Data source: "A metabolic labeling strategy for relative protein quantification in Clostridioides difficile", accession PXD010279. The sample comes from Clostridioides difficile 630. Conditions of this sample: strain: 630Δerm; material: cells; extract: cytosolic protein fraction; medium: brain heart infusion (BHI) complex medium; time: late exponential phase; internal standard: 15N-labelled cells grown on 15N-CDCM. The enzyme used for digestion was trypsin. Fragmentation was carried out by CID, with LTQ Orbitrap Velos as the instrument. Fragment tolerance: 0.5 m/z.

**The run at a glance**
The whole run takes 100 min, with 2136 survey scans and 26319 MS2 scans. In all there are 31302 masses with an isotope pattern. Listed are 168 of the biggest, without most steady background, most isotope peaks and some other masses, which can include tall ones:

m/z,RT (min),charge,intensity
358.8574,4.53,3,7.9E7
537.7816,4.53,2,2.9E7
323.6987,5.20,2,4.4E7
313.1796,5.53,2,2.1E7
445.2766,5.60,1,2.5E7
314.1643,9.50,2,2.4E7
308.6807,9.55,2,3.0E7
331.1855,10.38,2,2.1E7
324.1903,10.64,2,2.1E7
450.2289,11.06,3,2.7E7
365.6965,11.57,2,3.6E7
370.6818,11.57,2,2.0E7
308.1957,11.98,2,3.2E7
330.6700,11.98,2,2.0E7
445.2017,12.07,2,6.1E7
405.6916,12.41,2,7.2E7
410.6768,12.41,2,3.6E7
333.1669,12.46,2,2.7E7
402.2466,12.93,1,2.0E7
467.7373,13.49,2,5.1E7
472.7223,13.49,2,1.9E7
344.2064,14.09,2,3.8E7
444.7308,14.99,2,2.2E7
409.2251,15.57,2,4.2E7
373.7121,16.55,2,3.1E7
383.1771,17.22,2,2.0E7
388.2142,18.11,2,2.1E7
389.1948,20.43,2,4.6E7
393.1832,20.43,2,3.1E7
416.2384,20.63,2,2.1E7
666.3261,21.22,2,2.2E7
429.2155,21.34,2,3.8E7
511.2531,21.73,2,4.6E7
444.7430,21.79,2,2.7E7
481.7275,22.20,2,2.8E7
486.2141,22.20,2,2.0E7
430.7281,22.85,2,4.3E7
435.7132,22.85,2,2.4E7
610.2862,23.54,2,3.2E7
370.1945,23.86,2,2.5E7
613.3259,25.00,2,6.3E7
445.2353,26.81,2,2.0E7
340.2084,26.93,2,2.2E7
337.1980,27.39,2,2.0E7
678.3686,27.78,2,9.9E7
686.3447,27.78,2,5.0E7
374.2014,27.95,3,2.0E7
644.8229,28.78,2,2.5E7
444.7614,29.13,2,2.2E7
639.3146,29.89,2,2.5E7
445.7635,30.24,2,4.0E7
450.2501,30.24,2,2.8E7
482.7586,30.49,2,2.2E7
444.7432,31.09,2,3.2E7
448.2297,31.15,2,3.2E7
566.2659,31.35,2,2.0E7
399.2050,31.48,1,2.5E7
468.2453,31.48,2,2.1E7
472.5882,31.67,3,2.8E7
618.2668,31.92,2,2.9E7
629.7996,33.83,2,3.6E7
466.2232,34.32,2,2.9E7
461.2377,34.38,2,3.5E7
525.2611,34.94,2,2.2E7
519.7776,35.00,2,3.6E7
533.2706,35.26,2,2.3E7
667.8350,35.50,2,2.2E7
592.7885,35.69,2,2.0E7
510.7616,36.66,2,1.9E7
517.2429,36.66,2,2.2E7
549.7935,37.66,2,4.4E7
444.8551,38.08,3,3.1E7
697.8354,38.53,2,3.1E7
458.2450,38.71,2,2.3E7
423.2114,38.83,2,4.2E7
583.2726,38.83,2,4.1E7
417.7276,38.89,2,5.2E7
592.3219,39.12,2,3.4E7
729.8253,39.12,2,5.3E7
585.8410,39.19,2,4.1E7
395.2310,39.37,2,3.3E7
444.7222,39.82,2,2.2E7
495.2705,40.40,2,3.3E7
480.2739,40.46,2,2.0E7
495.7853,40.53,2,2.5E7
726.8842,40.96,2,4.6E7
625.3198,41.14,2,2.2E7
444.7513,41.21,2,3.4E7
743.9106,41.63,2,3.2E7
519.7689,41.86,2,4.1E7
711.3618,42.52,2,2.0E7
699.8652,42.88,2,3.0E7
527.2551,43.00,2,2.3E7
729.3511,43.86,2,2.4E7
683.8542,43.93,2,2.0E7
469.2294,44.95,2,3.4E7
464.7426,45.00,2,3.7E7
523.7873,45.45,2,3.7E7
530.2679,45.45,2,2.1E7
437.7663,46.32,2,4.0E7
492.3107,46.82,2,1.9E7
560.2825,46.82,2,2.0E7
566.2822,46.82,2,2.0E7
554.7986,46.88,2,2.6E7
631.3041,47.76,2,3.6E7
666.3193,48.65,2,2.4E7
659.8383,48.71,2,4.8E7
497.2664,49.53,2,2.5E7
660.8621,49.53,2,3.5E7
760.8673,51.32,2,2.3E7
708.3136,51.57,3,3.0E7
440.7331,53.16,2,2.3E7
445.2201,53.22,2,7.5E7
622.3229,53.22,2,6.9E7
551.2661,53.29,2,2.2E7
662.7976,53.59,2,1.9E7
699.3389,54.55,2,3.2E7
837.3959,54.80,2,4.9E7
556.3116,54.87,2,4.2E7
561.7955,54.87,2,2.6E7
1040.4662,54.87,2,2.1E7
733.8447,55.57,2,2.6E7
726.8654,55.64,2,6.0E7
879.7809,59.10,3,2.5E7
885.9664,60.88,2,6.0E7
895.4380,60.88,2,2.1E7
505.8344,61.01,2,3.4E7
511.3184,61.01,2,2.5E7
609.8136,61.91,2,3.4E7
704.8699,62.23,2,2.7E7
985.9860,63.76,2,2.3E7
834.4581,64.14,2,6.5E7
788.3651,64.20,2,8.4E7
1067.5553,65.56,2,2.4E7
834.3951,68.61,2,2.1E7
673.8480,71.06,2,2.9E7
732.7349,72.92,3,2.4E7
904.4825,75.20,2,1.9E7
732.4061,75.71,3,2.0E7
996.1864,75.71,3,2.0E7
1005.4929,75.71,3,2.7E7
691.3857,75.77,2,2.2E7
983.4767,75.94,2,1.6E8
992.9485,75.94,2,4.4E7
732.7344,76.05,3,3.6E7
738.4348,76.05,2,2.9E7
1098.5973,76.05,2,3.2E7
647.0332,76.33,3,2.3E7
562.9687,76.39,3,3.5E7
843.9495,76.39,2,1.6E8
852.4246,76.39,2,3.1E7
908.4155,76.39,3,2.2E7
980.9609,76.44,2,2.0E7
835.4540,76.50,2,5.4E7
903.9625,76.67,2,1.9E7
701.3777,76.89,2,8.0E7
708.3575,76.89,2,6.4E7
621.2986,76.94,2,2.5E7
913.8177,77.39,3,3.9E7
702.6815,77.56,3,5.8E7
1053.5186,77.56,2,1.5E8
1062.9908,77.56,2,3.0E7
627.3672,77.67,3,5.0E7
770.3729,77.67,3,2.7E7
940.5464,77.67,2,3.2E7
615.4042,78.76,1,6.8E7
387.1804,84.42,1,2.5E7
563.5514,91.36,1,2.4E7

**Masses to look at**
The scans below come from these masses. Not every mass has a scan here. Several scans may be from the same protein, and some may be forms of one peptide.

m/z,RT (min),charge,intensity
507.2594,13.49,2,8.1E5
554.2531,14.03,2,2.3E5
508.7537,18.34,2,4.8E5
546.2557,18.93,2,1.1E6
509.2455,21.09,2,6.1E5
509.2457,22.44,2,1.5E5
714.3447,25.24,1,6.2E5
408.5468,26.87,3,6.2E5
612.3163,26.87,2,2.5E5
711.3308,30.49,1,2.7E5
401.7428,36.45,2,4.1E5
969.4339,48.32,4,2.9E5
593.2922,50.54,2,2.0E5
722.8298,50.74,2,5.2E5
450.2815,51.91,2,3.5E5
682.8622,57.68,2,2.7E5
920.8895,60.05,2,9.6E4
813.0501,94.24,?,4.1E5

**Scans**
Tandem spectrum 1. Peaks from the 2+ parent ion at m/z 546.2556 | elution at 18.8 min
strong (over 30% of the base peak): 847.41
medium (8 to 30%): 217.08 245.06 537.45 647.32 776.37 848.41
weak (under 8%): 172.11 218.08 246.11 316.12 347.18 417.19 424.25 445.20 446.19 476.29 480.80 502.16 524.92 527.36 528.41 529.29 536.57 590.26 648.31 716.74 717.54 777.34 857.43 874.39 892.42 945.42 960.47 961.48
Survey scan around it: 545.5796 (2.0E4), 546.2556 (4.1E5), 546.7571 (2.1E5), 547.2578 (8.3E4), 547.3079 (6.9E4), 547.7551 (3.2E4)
Matched peaks:
ion	m/z
y3	347.18
y4	476.29
y5	590.26
y6	647.32
y7	776.37
y8	847.41
y8 2+	424.25
y9	960.47
y9 2+	480.80
b2	245.06
b3	316.12
b4	445.20
b8	874.39
b9	945.42
a2	217.08
precursor-H2O 2+	537.45
b4 isotope	446.19
y6 isotope	648.31
y7 isotope	777.34
y8 isotope	848.41
y9 isotope	961.48
Possible identities:
- MIAEGNEEAK (prob. 0.99)
From: Probable butyrate kinase (buk2, Q181W4)

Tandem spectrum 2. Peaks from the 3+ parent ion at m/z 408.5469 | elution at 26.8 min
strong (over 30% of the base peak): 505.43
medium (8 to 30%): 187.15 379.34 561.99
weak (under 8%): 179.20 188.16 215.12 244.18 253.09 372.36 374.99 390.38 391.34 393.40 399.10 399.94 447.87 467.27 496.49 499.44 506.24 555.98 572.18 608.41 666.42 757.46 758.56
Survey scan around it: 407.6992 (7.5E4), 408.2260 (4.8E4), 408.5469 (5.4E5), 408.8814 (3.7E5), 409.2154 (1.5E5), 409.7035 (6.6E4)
Matched peaks:
ion	m/z
y7	757.46
y7 2+	379.34
y9 2+	505.43
y10 2+	561.99
y10 3+	374.99
b2	215.12
b4	467.27
y9-H2O 2+	496.49
a2	187.15
y7 isotope	758.56
Possible identities:
- TIDHPAEEIAK (prob. 0.90)
From: Probable butyrate kinase (buk2, Q181W4)

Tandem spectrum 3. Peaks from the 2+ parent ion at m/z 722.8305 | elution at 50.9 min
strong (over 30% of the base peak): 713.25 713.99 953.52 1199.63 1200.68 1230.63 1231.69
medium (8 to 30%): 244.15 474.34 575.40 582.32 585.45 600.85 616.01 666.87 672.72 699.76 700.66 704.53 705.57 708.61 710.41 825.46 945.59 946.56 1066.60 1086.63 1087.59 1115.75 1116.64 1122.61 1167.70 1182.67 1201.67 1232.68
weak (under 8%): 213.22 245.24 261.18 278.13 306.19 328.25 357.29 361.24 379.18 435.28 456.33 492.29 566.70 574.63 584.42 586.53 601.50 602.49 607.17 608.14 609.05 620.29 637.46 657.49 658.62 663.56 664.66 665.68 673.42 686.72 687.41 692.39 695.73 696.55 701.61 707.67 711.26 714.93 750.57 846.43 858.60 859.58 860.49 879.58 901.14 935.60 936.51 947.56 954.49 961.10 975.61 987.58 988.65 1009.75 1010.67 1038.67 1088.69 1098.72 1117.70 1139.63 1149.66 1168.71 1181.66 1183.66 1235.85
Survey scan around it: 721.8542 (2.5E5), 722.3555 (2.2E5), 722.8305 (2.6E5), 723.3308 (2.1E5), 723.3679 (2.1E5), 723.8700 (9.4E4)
Matched peaks:
ion	m/z
y2	306.19
y3	435.28
y4	582.32
y5	710.41
y6	825.46
y7	953.52
y8	1066.60
y9	1167.70
y9 2+	584.42
b2	278.13
b3	379.18
b4	492.29
b8	1010.67
b9	1139.63
y5-H2O	692.39
y7-NH3	936.51
y9-H2O	1149.66
y9-H2O 2+	575.40
b2-NH3	261.18
b3-H2O	361.24
b4-H2O	474.34
b7-NH3	846.43
b9-NH3	1122.61
precursor-H2O 2+	713.99
y5 isotope	711.26
y7 isotope	954.49
y9 isotope	1168.71
Possible identities:
- YNTIQDQFEMR (prob. 0.99)
From: Probable butyrate kinase (buk2, Q181W4)

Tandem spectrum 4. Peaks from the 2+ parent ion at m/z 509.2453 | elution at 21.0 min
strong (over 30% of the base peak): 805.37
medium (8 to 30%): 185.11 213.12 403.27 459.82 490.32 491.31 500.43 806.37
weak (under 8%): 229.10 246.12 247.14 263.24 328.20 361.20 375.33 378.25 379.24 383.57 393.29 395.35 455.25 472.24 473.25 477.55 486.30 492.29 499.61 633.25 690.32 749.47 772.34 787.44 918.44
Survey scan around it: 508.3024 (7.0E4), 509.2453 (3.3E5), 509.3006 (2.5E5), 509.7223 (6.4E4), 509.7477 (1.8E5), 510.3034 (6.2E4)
Matched peaks:
ion	m/z
y2	246.12
y5	633.25
y6	690.32
y7	805.37
y7 2+	403.27
y8 2+	459.82
b2	213.12
a2	185.11
precursor-H2O 2+	500.43
y7 isotope	806.37
Possible identities:
- VLN[Deamidated]GEEEAR (prob. 0.99)
From: Probable butyrate kinase (buk2, Q181W4)

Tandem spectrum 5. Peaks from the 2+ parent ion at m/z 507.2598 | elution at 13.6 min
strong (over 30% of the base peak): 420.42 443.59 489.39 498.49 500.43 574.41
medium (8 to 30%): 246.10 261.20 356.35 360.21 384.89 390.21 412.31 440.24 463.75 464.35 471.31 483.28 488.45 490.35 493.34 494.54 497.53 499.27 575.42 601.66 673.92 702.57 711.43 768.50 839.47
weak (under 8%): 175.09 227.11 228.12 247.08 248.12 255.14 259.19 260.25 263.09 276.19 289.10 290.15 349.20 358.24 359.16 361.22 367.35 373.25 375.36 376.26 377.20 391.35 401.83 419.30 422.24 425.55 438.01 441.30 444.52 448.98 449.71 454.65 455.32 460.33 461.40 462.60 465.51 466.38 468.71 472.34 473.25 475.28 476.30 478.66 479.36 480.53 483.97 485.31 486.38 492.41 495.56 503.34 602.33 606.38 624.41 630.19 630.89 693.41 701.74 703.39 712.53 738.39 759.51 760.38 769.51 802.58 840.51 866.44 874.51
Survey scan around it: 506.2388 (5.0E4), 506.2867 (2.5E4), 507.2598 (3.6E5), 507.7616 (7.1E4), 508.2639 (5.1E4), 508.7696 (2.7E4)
Matched peaks:
ion	m/z
y2	276.19
y3	390.21
y4	503.34
y5	574.41
y6	711.43
y6 2+	356.35
y7	768.50
y7 2+	384.89
y9 2+	463.75
b3	246.10
b5	440.24
b7	624.41
b8	738.39
y2-NH3	259.19
y3-NH3	373.25
y4-H2O	485.31
y6-H2O	693.41
b5-H2O	422.24
b6-H2O	493.34
b7-H2O	606.38
a6	483.28
y8 2+ or b9 2+	420.42
y8 or b9	839.47
precursor-H2O 2+	498.49
y3 isotope	391.35
b5 isotope	441.30
y5 isotope	575.42
y6 isotope	712.53
y7 isotope	769.51
Possible identities:
- SSAGHALNTR (prob. 0.99)
From: Probable butyrate kinase (buk2, Q181W4)

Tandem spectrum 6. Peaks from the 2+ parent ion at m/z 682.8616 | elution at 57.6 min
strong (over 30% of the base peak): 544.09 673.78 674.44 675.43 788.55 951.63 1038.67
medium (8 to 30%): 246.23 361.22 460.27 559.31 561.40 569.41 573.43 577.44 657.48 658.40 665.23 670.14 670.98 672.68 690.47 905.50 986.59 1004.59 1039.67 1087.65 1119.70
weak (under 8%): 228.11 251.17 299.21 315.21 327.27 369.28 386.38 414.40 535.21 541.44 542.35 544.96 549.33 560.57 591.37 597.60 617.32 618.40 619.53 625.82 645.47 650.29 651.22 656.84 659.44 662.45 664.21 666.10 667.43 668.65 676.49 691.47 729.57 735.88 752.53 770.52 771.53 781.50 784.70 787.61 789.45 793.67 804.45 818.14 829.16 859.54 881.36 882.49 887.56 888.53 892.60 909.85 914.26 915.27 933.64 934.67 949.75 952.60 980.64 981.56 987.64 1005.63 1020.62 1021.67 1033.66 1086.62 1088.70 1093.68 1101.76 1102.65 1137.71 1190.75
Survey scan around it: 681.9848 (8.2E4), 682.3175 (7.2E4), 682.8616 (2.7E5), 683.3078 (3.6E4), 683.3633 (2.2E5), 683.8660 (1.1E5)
Matched peaks:
ion	m/z
y2	246.23
y3	361.22
y4	460.27
y5	561.40
y6	675.43
y7	788.55
y8	951.63
y9	1038.67
y10	1137.71
y10 2+	569.41
b4	327.27
b5	414.40
b6	577.44
b7	690.47
b8	804.45
b9	905.50
b10	1004.59
b11	1119.70
b12	1190.75
y6-H2O	657.48
y6-NH3	658.40
y7-H2O	770.52
y7-NH3	771.53
y8-H2O	933.64
y9-H2O	1020.62
b6-H2O	559.31
b9-H2O	887.56
b9-NH3	888.53
b10-H2O	986.59
b11-NH3	1102.65
a4	299.21
a5	386.38
a7	662.45
precursor-H2O 2+	673.78
y6-NH3 isotope	659.44
y6 isotope	676.49
b7 isotope	691.47
y7 isotope	789.45
y8 isotope	952.60
b10 isotope	1005.63
y9 isotope	1039.67
Possible identities:
- GGIVSYLNTVDAR (prob. 0.99)
From: Probable butyrate kinase (buk2, Q181W4)

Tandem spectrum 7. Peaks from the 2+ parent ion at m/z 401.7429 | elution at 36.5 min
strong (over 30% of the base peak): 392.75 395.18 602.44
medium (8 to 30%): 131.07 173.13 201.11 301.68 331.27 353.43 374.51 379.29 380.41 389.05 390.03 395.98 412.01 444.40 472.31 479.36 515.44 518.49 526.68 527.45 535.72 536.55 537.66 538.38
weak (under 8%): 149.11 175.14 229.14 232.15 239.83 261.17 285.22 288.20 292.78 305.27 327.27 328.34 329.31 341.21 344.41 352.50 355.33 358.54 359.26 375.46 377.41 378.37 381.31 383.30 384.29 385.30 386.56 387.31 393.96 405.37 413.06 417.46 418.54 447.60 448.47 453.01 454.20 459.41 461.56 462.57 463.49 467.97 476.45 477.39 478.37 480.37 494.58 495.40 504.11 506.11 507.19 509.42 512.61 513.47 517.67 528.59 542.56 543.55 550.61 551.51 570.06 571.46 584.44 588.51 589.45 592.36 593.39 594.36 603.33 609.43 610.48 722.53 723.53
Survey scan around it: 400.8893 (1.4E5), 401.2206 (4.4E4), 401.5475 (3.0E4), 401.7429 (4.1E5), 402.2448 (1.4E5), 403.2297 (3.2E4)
Matched peaks:
ion	m/z
y1	175.14
y2	232.15
y3	331.27
y4	444.40
y5	515.44
y6	602.44
y6 2+	301.68
b2	201.11
b3	288.20
b4	359.26
b5	472.31
b6	571.46
y6-H2O	584.44
b4-H2O	341.21
a2	173.13
precursor-H2O 2+	392.75
y6 isotope	603.33
Possible identities:
- SLSAIVGR (prob. 0.99)
From: Probable butyrate kinase (buk2, Q181W4)

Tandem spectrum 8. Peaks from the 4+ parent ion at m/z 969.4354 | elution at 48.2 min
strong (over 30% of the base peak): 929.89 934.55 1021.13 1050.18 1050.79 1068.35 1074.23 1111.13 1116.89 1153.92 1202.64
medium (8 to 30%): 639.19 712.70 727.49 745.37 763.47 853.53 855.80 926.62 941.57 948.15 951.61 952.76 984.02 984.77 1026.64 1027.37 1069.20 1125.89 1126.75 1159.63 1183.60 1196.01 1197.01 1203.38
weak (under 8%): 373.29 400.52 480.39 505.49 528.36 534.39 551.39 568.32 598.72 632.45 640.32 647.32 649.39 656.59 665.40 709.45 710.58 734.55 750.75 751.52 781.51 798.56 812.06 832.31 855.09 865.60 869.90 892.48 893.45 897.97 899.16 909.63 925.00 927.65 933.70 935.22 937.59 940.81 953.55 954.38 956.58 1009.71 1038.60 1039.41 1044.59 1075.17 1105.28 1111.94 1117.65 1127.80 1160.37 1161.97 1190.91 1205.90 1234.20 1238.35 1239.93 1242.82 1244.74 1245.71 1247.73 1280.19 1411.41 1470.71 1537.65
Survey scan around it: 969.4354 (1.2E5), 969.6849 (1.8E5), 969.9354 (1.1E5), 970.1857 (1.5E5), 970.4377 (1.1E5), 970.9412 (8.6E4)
Matched peaks:
ion	m/z
y19 2+	1068.35
y19 3+	712.70
y20 2+	1125.89
y27 3+	984.02
y29 3+	1050.18
y30 3+	1074.23
y31 3+	1116.89
y32 3+	1159.63
y33 3+	1202.64
b5	528.36
b7	727.49
b8	798.56
b9	926.62
b12	1183.60
b19 2+	948.15
b6-NH3	639.19
y28 3+ or a11	1026.64
b6-NH3 isotope	640.32
b9 isotope	927.65
Possible identities:
- AAQEQQAAQGAEQAQDN[Deamidated]GPKDDNVVDADFKEVDEDK (prob. 0.65)
- AAQEQQAAQGAEQAQDNGPKDDN[Deamidated]VVDADFKEVDEDK (prob. 0.25)
- AAQEQQAAQGAEQAQDNGPKDDNVVDADFKEVDEDK isolated at M+1 (prob. 0.05)
From: Chaperone protein DnaK (dnaK, Q182E8)

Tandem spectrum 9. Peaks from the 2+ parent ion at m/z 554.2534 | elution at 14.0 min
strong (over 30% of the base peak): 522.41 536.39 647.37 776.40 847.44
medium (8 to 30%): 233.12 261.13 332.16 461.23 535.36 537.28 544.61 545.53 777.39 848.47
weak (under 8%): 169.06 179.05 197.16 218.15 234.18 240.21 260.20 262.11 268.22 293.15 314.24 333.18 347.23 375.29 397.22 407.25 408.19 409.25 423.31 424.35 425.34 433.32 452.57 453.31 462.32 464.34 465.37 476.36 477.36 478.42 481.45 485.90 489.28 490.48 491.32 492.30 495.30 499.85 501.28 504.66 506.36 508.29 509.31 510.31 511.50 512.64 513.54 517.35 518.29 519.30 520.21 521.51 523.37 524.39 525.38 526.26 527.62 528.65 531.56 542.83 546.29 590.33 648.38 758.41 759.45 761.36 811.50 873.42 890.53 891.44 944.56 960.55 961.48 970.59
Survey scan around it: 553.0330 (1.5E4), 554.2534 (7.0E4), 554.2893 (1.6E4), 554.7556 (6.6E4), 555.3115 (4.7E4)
Compared with scan 1, the neutral mass is about 16.00 Da heavier. The peaks in common include that scan's y3, y4, y5, y6, y7, y8, y8 2+ and y9. Shifted by that mass: scan 1's b2 to 261.13, b3 to 332.16, b4 to 461.23, b8 to 890.53, b9 to 961.48.
Matched peaks:
ion	m/z
y2	218.15
y3	347.23
y4	476.36
y5	590.33
y6	647.37
y7	776.40
y8	847.44
y8 2+	424.35
y9	960.55
b2	261.13
b3	332.16
b4	461.23
b5	518.29
b8	890.53
b9	961.48
y7-H2O	758.41
a2	233.12
precursor-H2O 2+	545.53
b4 isotope	462.32
y6 isotope	648.38
y7-H2O isotope	759.45
y7 isotope	777.39
y8 isotope	848.47
b8 isotope	891.44
Possible identities:
- M[Oxidation]IAEGNEEAK (prob. 0.99)
From: Probable butyrate kinase (buk2, Q181W4)

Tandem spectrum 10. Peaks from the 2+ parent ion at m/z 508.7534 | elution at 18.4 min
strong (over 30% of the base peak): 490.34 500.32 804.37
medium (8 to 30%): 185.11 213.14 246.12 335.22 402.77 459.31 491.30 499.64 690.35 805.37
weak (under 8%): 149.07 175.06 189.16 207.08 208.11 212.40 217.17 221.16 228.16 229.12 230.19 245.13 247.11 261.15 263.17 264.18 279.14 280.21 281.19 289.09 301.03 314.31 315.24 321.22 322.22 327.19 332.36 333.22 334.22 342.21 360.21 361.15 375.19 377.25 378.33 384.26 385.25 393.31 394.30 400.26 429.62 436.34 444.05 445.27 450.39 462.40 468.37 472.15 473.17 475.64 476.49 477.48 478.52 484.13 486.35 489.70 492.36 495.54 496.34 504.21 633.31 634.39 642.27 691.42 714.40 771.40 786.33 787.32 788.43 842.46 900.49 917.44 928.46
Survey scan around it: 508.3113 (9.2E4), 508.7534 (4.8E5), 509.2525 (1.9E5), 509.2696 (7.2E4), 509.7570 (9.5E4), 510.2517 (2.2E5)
Compared with scan 4, this peptide measures about 0.98 Da lighter. The peaks in common include that scan's b2, y2, y5, y6 and y7 2+.
Matched peaks:
ion	m/z
y2	246.12
y3	375.19
y5	633.31
y6	690.35
y7	804.37
y7 2+	402.77
y8	917.44
y8 2+	459.31
b2	213.14
b3	327.19
b4	384.26
y7-NH3	787.32
b5-NH3	496.34
a2	185.11
precursor-H2O 2+	499.64
y5 isotope	634.39
y6 isotope	691.42
y7-NH3 isotope	788.43
y7 isotope	805.37
Possible identities:
- VLNGEEEAR (prob. 0.99)
From: Probable butyrate kinase (buk2, Q181W4)

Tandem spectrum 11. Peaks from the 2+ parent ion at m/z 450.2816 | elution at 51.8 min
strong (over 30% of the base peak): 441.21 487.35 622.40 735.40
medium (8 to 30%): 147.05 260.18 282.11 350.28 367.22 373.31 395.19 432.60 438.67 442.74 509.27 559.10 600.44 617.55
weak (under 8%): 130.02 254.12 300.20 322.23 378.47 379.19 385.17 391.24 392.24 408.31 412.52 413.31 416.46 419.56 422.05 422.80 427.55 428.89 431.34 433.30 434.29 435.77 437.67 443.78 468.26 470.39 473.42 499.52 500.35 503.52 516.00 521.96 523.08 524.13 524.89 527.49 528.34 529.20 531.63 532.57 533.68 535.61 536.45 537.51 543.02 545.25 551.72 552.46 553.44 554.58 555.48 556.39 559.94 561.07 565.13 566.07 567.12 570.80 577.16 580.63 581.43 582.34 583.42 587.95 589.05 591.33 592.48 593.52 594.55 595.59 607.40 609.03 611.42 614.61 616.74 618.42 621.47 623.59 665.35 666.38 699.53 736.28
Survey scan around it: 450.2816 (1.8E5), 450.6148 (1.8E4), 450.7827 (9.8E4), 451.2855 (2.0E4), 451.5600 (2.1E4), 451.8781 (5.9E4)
Matched peaks:
ion	m/z
y1	147.05
y2	260.18
y3	373.31
y4	487.35
y5	600.44
y6	699.53
y6 2+	350.28
b3-H2O	282.11
b4-H2O	395.19
b5-H2O	509.27
b6-H2O	622.40
b7-H2O	735.40
precursor-H2O 2+	441.21
b6-H2O isotope	623.59
b7-H2O isotope	736.28
Possible identities:
- EAVLNILK (prob. 0.99)
From: Probable butyrate kinase (buk2, Q181W4)

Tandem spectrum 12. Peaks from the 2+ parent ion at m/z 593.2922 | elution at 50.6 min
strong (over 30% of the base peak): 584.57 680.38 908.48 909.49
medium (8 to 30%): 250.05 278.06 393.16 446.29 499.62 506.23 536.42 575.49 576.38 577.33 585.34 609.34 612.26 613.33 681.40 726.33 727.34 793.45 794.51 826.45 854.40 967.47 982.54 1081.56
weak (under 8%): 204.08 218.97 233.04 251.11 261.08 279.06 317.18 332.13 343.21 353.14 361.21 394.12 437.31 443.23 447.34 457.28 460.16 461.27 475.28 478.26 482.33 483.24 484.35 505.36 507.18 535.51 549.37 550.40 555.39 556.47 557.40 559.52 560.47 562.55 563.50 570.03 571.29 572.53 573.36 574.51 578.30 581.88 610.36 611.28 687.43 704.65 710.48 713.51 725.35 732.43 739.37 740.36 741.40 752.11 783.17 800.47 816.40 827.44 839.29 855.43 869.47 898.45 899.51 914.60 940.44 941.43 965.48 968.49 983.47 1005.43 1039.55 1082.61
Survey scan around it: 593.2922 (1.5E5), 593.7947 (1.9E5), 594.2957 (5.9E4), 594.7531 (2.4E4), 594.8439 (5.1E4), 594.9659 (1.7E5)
Matched peaks:
ion	m/z
y2	204.08
y3	317.18
y4	446.29
y5	609.34
y6	680.38
y7	793.45
y8	908.48
y9 2+	536.42
b2	278.06
b3	393.16
b4	506.23
b5	577.33
b6	740.36
b7	869.47
b8	982.54
b9	1039.55
b2-NH3	261.08
b8-NH3	965.48
a2	250.05
a4	478.26
precursor-H2O 2+	584.57
b3 isotope	394.12
b4 isotope	507.18
b5 isotope	578.30
y5 isotope	610.36
y6 isotope	681.40
b6 isotope	741.40
y7 isotope	794.51
y8 isotope	909.49
b8 isotope	983.47
Possible identities:
- NYDIAYEIGK (prob. 0.99)
From: Coenzyme A biosynthesis bifunctional protein CoaBC (coaBC, Q182S7)

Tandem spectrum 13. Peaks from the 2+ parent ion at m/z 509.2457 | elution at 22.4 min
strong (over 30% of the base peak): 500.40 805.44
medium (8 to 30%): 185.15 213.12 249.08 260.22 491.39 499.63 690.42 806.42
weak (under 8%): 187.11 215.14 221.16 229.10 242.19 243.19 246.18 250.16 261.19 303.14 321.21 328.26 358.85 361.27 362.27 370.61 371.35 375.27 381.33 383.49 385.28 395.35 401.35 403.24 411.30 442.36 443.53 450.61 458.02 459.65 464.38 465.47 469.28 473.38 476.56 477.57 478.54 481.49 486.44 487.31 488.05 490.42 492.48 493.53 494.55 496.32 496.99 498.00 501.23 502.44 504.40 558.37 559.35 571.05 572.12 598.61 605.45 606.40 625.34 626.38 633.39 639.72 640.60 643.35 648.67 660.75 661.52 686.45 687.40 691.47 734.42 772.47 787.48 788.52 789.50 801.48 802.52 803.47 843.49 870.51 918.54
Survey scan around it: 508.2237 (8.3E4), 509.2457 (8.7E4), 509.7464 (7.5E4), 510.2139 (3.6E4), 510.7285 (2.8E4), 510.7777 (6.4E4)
The same precursor as scan 4. Shared peaks include scan 4's b2, y2, y5, y6 and y7.
Matched peaks:
ion	m/z
y2	246.18
y3	375.27
y4	504.40
y5	633.39
y6	690.42
y7	805.44
y8	918.54
b2	213.12
b3	328.26
b6	643.35
b7	772.47
y7-H2O	787.48
a2	185.15
precursor-H2O 2+	500.40
y6 isotope	691.47
y7 isotope	806.42
Possible identities:
- VLN[Deamidated]GEEEAR (prob. 0.99)
From: Probable butyrate kinase (buk2, Q181W4)

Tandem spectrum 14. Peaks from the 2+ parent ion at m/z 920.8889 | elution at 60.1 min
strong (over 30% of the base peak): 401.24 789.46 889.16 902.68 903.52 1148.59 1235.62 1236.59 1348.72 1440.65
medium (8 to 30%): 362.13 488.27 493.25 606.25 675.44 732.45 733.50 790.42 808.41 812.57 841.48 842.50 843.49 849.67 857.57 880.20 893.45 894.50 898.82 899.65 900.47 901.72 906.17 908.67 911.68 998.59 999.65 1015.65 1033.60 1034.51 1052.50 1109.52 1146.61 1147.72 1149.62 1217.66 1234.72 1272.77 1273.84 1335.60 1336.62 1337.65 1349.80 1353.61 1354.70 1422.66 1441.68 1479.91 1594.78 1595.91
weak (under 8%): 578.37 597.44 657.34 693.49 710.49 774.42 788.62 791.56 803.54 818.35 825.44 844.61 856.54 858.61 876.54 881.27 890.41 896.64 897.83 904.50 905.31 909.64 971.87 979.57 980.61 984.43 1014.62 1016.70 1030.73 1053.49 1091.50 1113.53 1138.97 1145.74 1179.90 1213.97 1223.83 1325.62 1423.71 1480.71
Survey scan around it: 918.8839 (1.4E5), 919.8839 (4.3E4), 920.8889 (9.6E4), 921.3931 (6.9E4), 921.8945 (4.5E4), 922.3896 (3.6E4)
Matched peaks:
ion	m/z
y3	401.24
y4	488.27
y6	732.45
y7	789.46
y9	1033.60
y10	1148.59
y11	1235.62
y12	1348.72
y14	1594.78
b3	362.13
b4	493.25
b5	606.25
b6	693.49
b7	808.41
b9	1052.50
b10	1109.52
b12	1353.61
b13	1440.65
y8-H2O	900.47
b6-H2O	675.44
b9-H2O	1034.51
b10-H2O	1091.50
b12-H2O	1335.60
b13-H2O	1422.66
a5	578.37
a12	1325.62
y6 isotope	733.50
b9 isotope	1053.49
y10 isotope	1149.62
y11 isotope	1236.59
b12-H2O isotope	1336.62
y12 isotope	1349.80
b12 isotope	1354.70
b13-H2O isotope	1423.71
b13 isotope	1441.68
y14 isotope	1595.91
Possible identities:
- M[Oxidation]VDMLSDDEGPFSPER (prob. 0.80)
- MVDM[Oxidation]LSDDEGPFSPER (prob. 0.15)
From: Probable butyrate kinase (buk2, Q181W4)

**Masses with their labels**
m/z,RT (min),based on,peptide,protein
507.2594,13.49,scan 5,SSAGHALNTR,buk2
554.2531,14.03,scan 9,M[Oxidation]IAEGNEEAK,buk2
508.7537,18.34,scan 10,VLNGEEEAR,buk2
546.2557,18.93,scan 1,MIAEGNEEAK,buk2
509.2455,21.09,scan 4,VLN[Deamidated]GEEEAR,buk2
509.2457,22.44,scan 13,VLN[Deamidated]GEEEAR,buk2
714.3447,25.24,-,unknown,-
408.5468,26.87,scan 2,TIDHPAEEIAK,buk2
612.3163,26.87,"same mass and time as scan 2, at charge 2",TIDHPAEEIAK,buk2
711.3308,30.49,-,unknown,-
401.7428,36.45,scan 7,SLSAIVGR,buk2
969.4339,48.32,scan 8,AAQEQQAAQGAEQAQDN[Deamidated]GPKDDNVVDADFKEVDEDK (modification uncertain),dnaK
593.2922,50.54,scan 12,NYDIAYEIGK,coaBC
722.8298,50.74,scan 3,YNTIQDQFEMR,buk2
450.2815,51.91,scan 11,EAVLNILK,buk2
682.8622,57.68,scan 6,GGIVSYLNTVDAR,buk2
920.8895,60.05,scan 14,M[Oxidation]VDMLSDDEGPFSPER (site uncertain),buk2
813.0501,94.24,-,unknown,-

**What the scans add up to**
- Scans 1, 2, 3, 4, 5, 6, 7, 9, 10, 11, 13 and 14: 9 peptides of Probable butyrate kinase (buk2, Q181W4). These scans cover residues 30-51, 53-60, 68-75, 151-160, 198-213, 244-256, 261-270 and 343-351 of its 356 residues.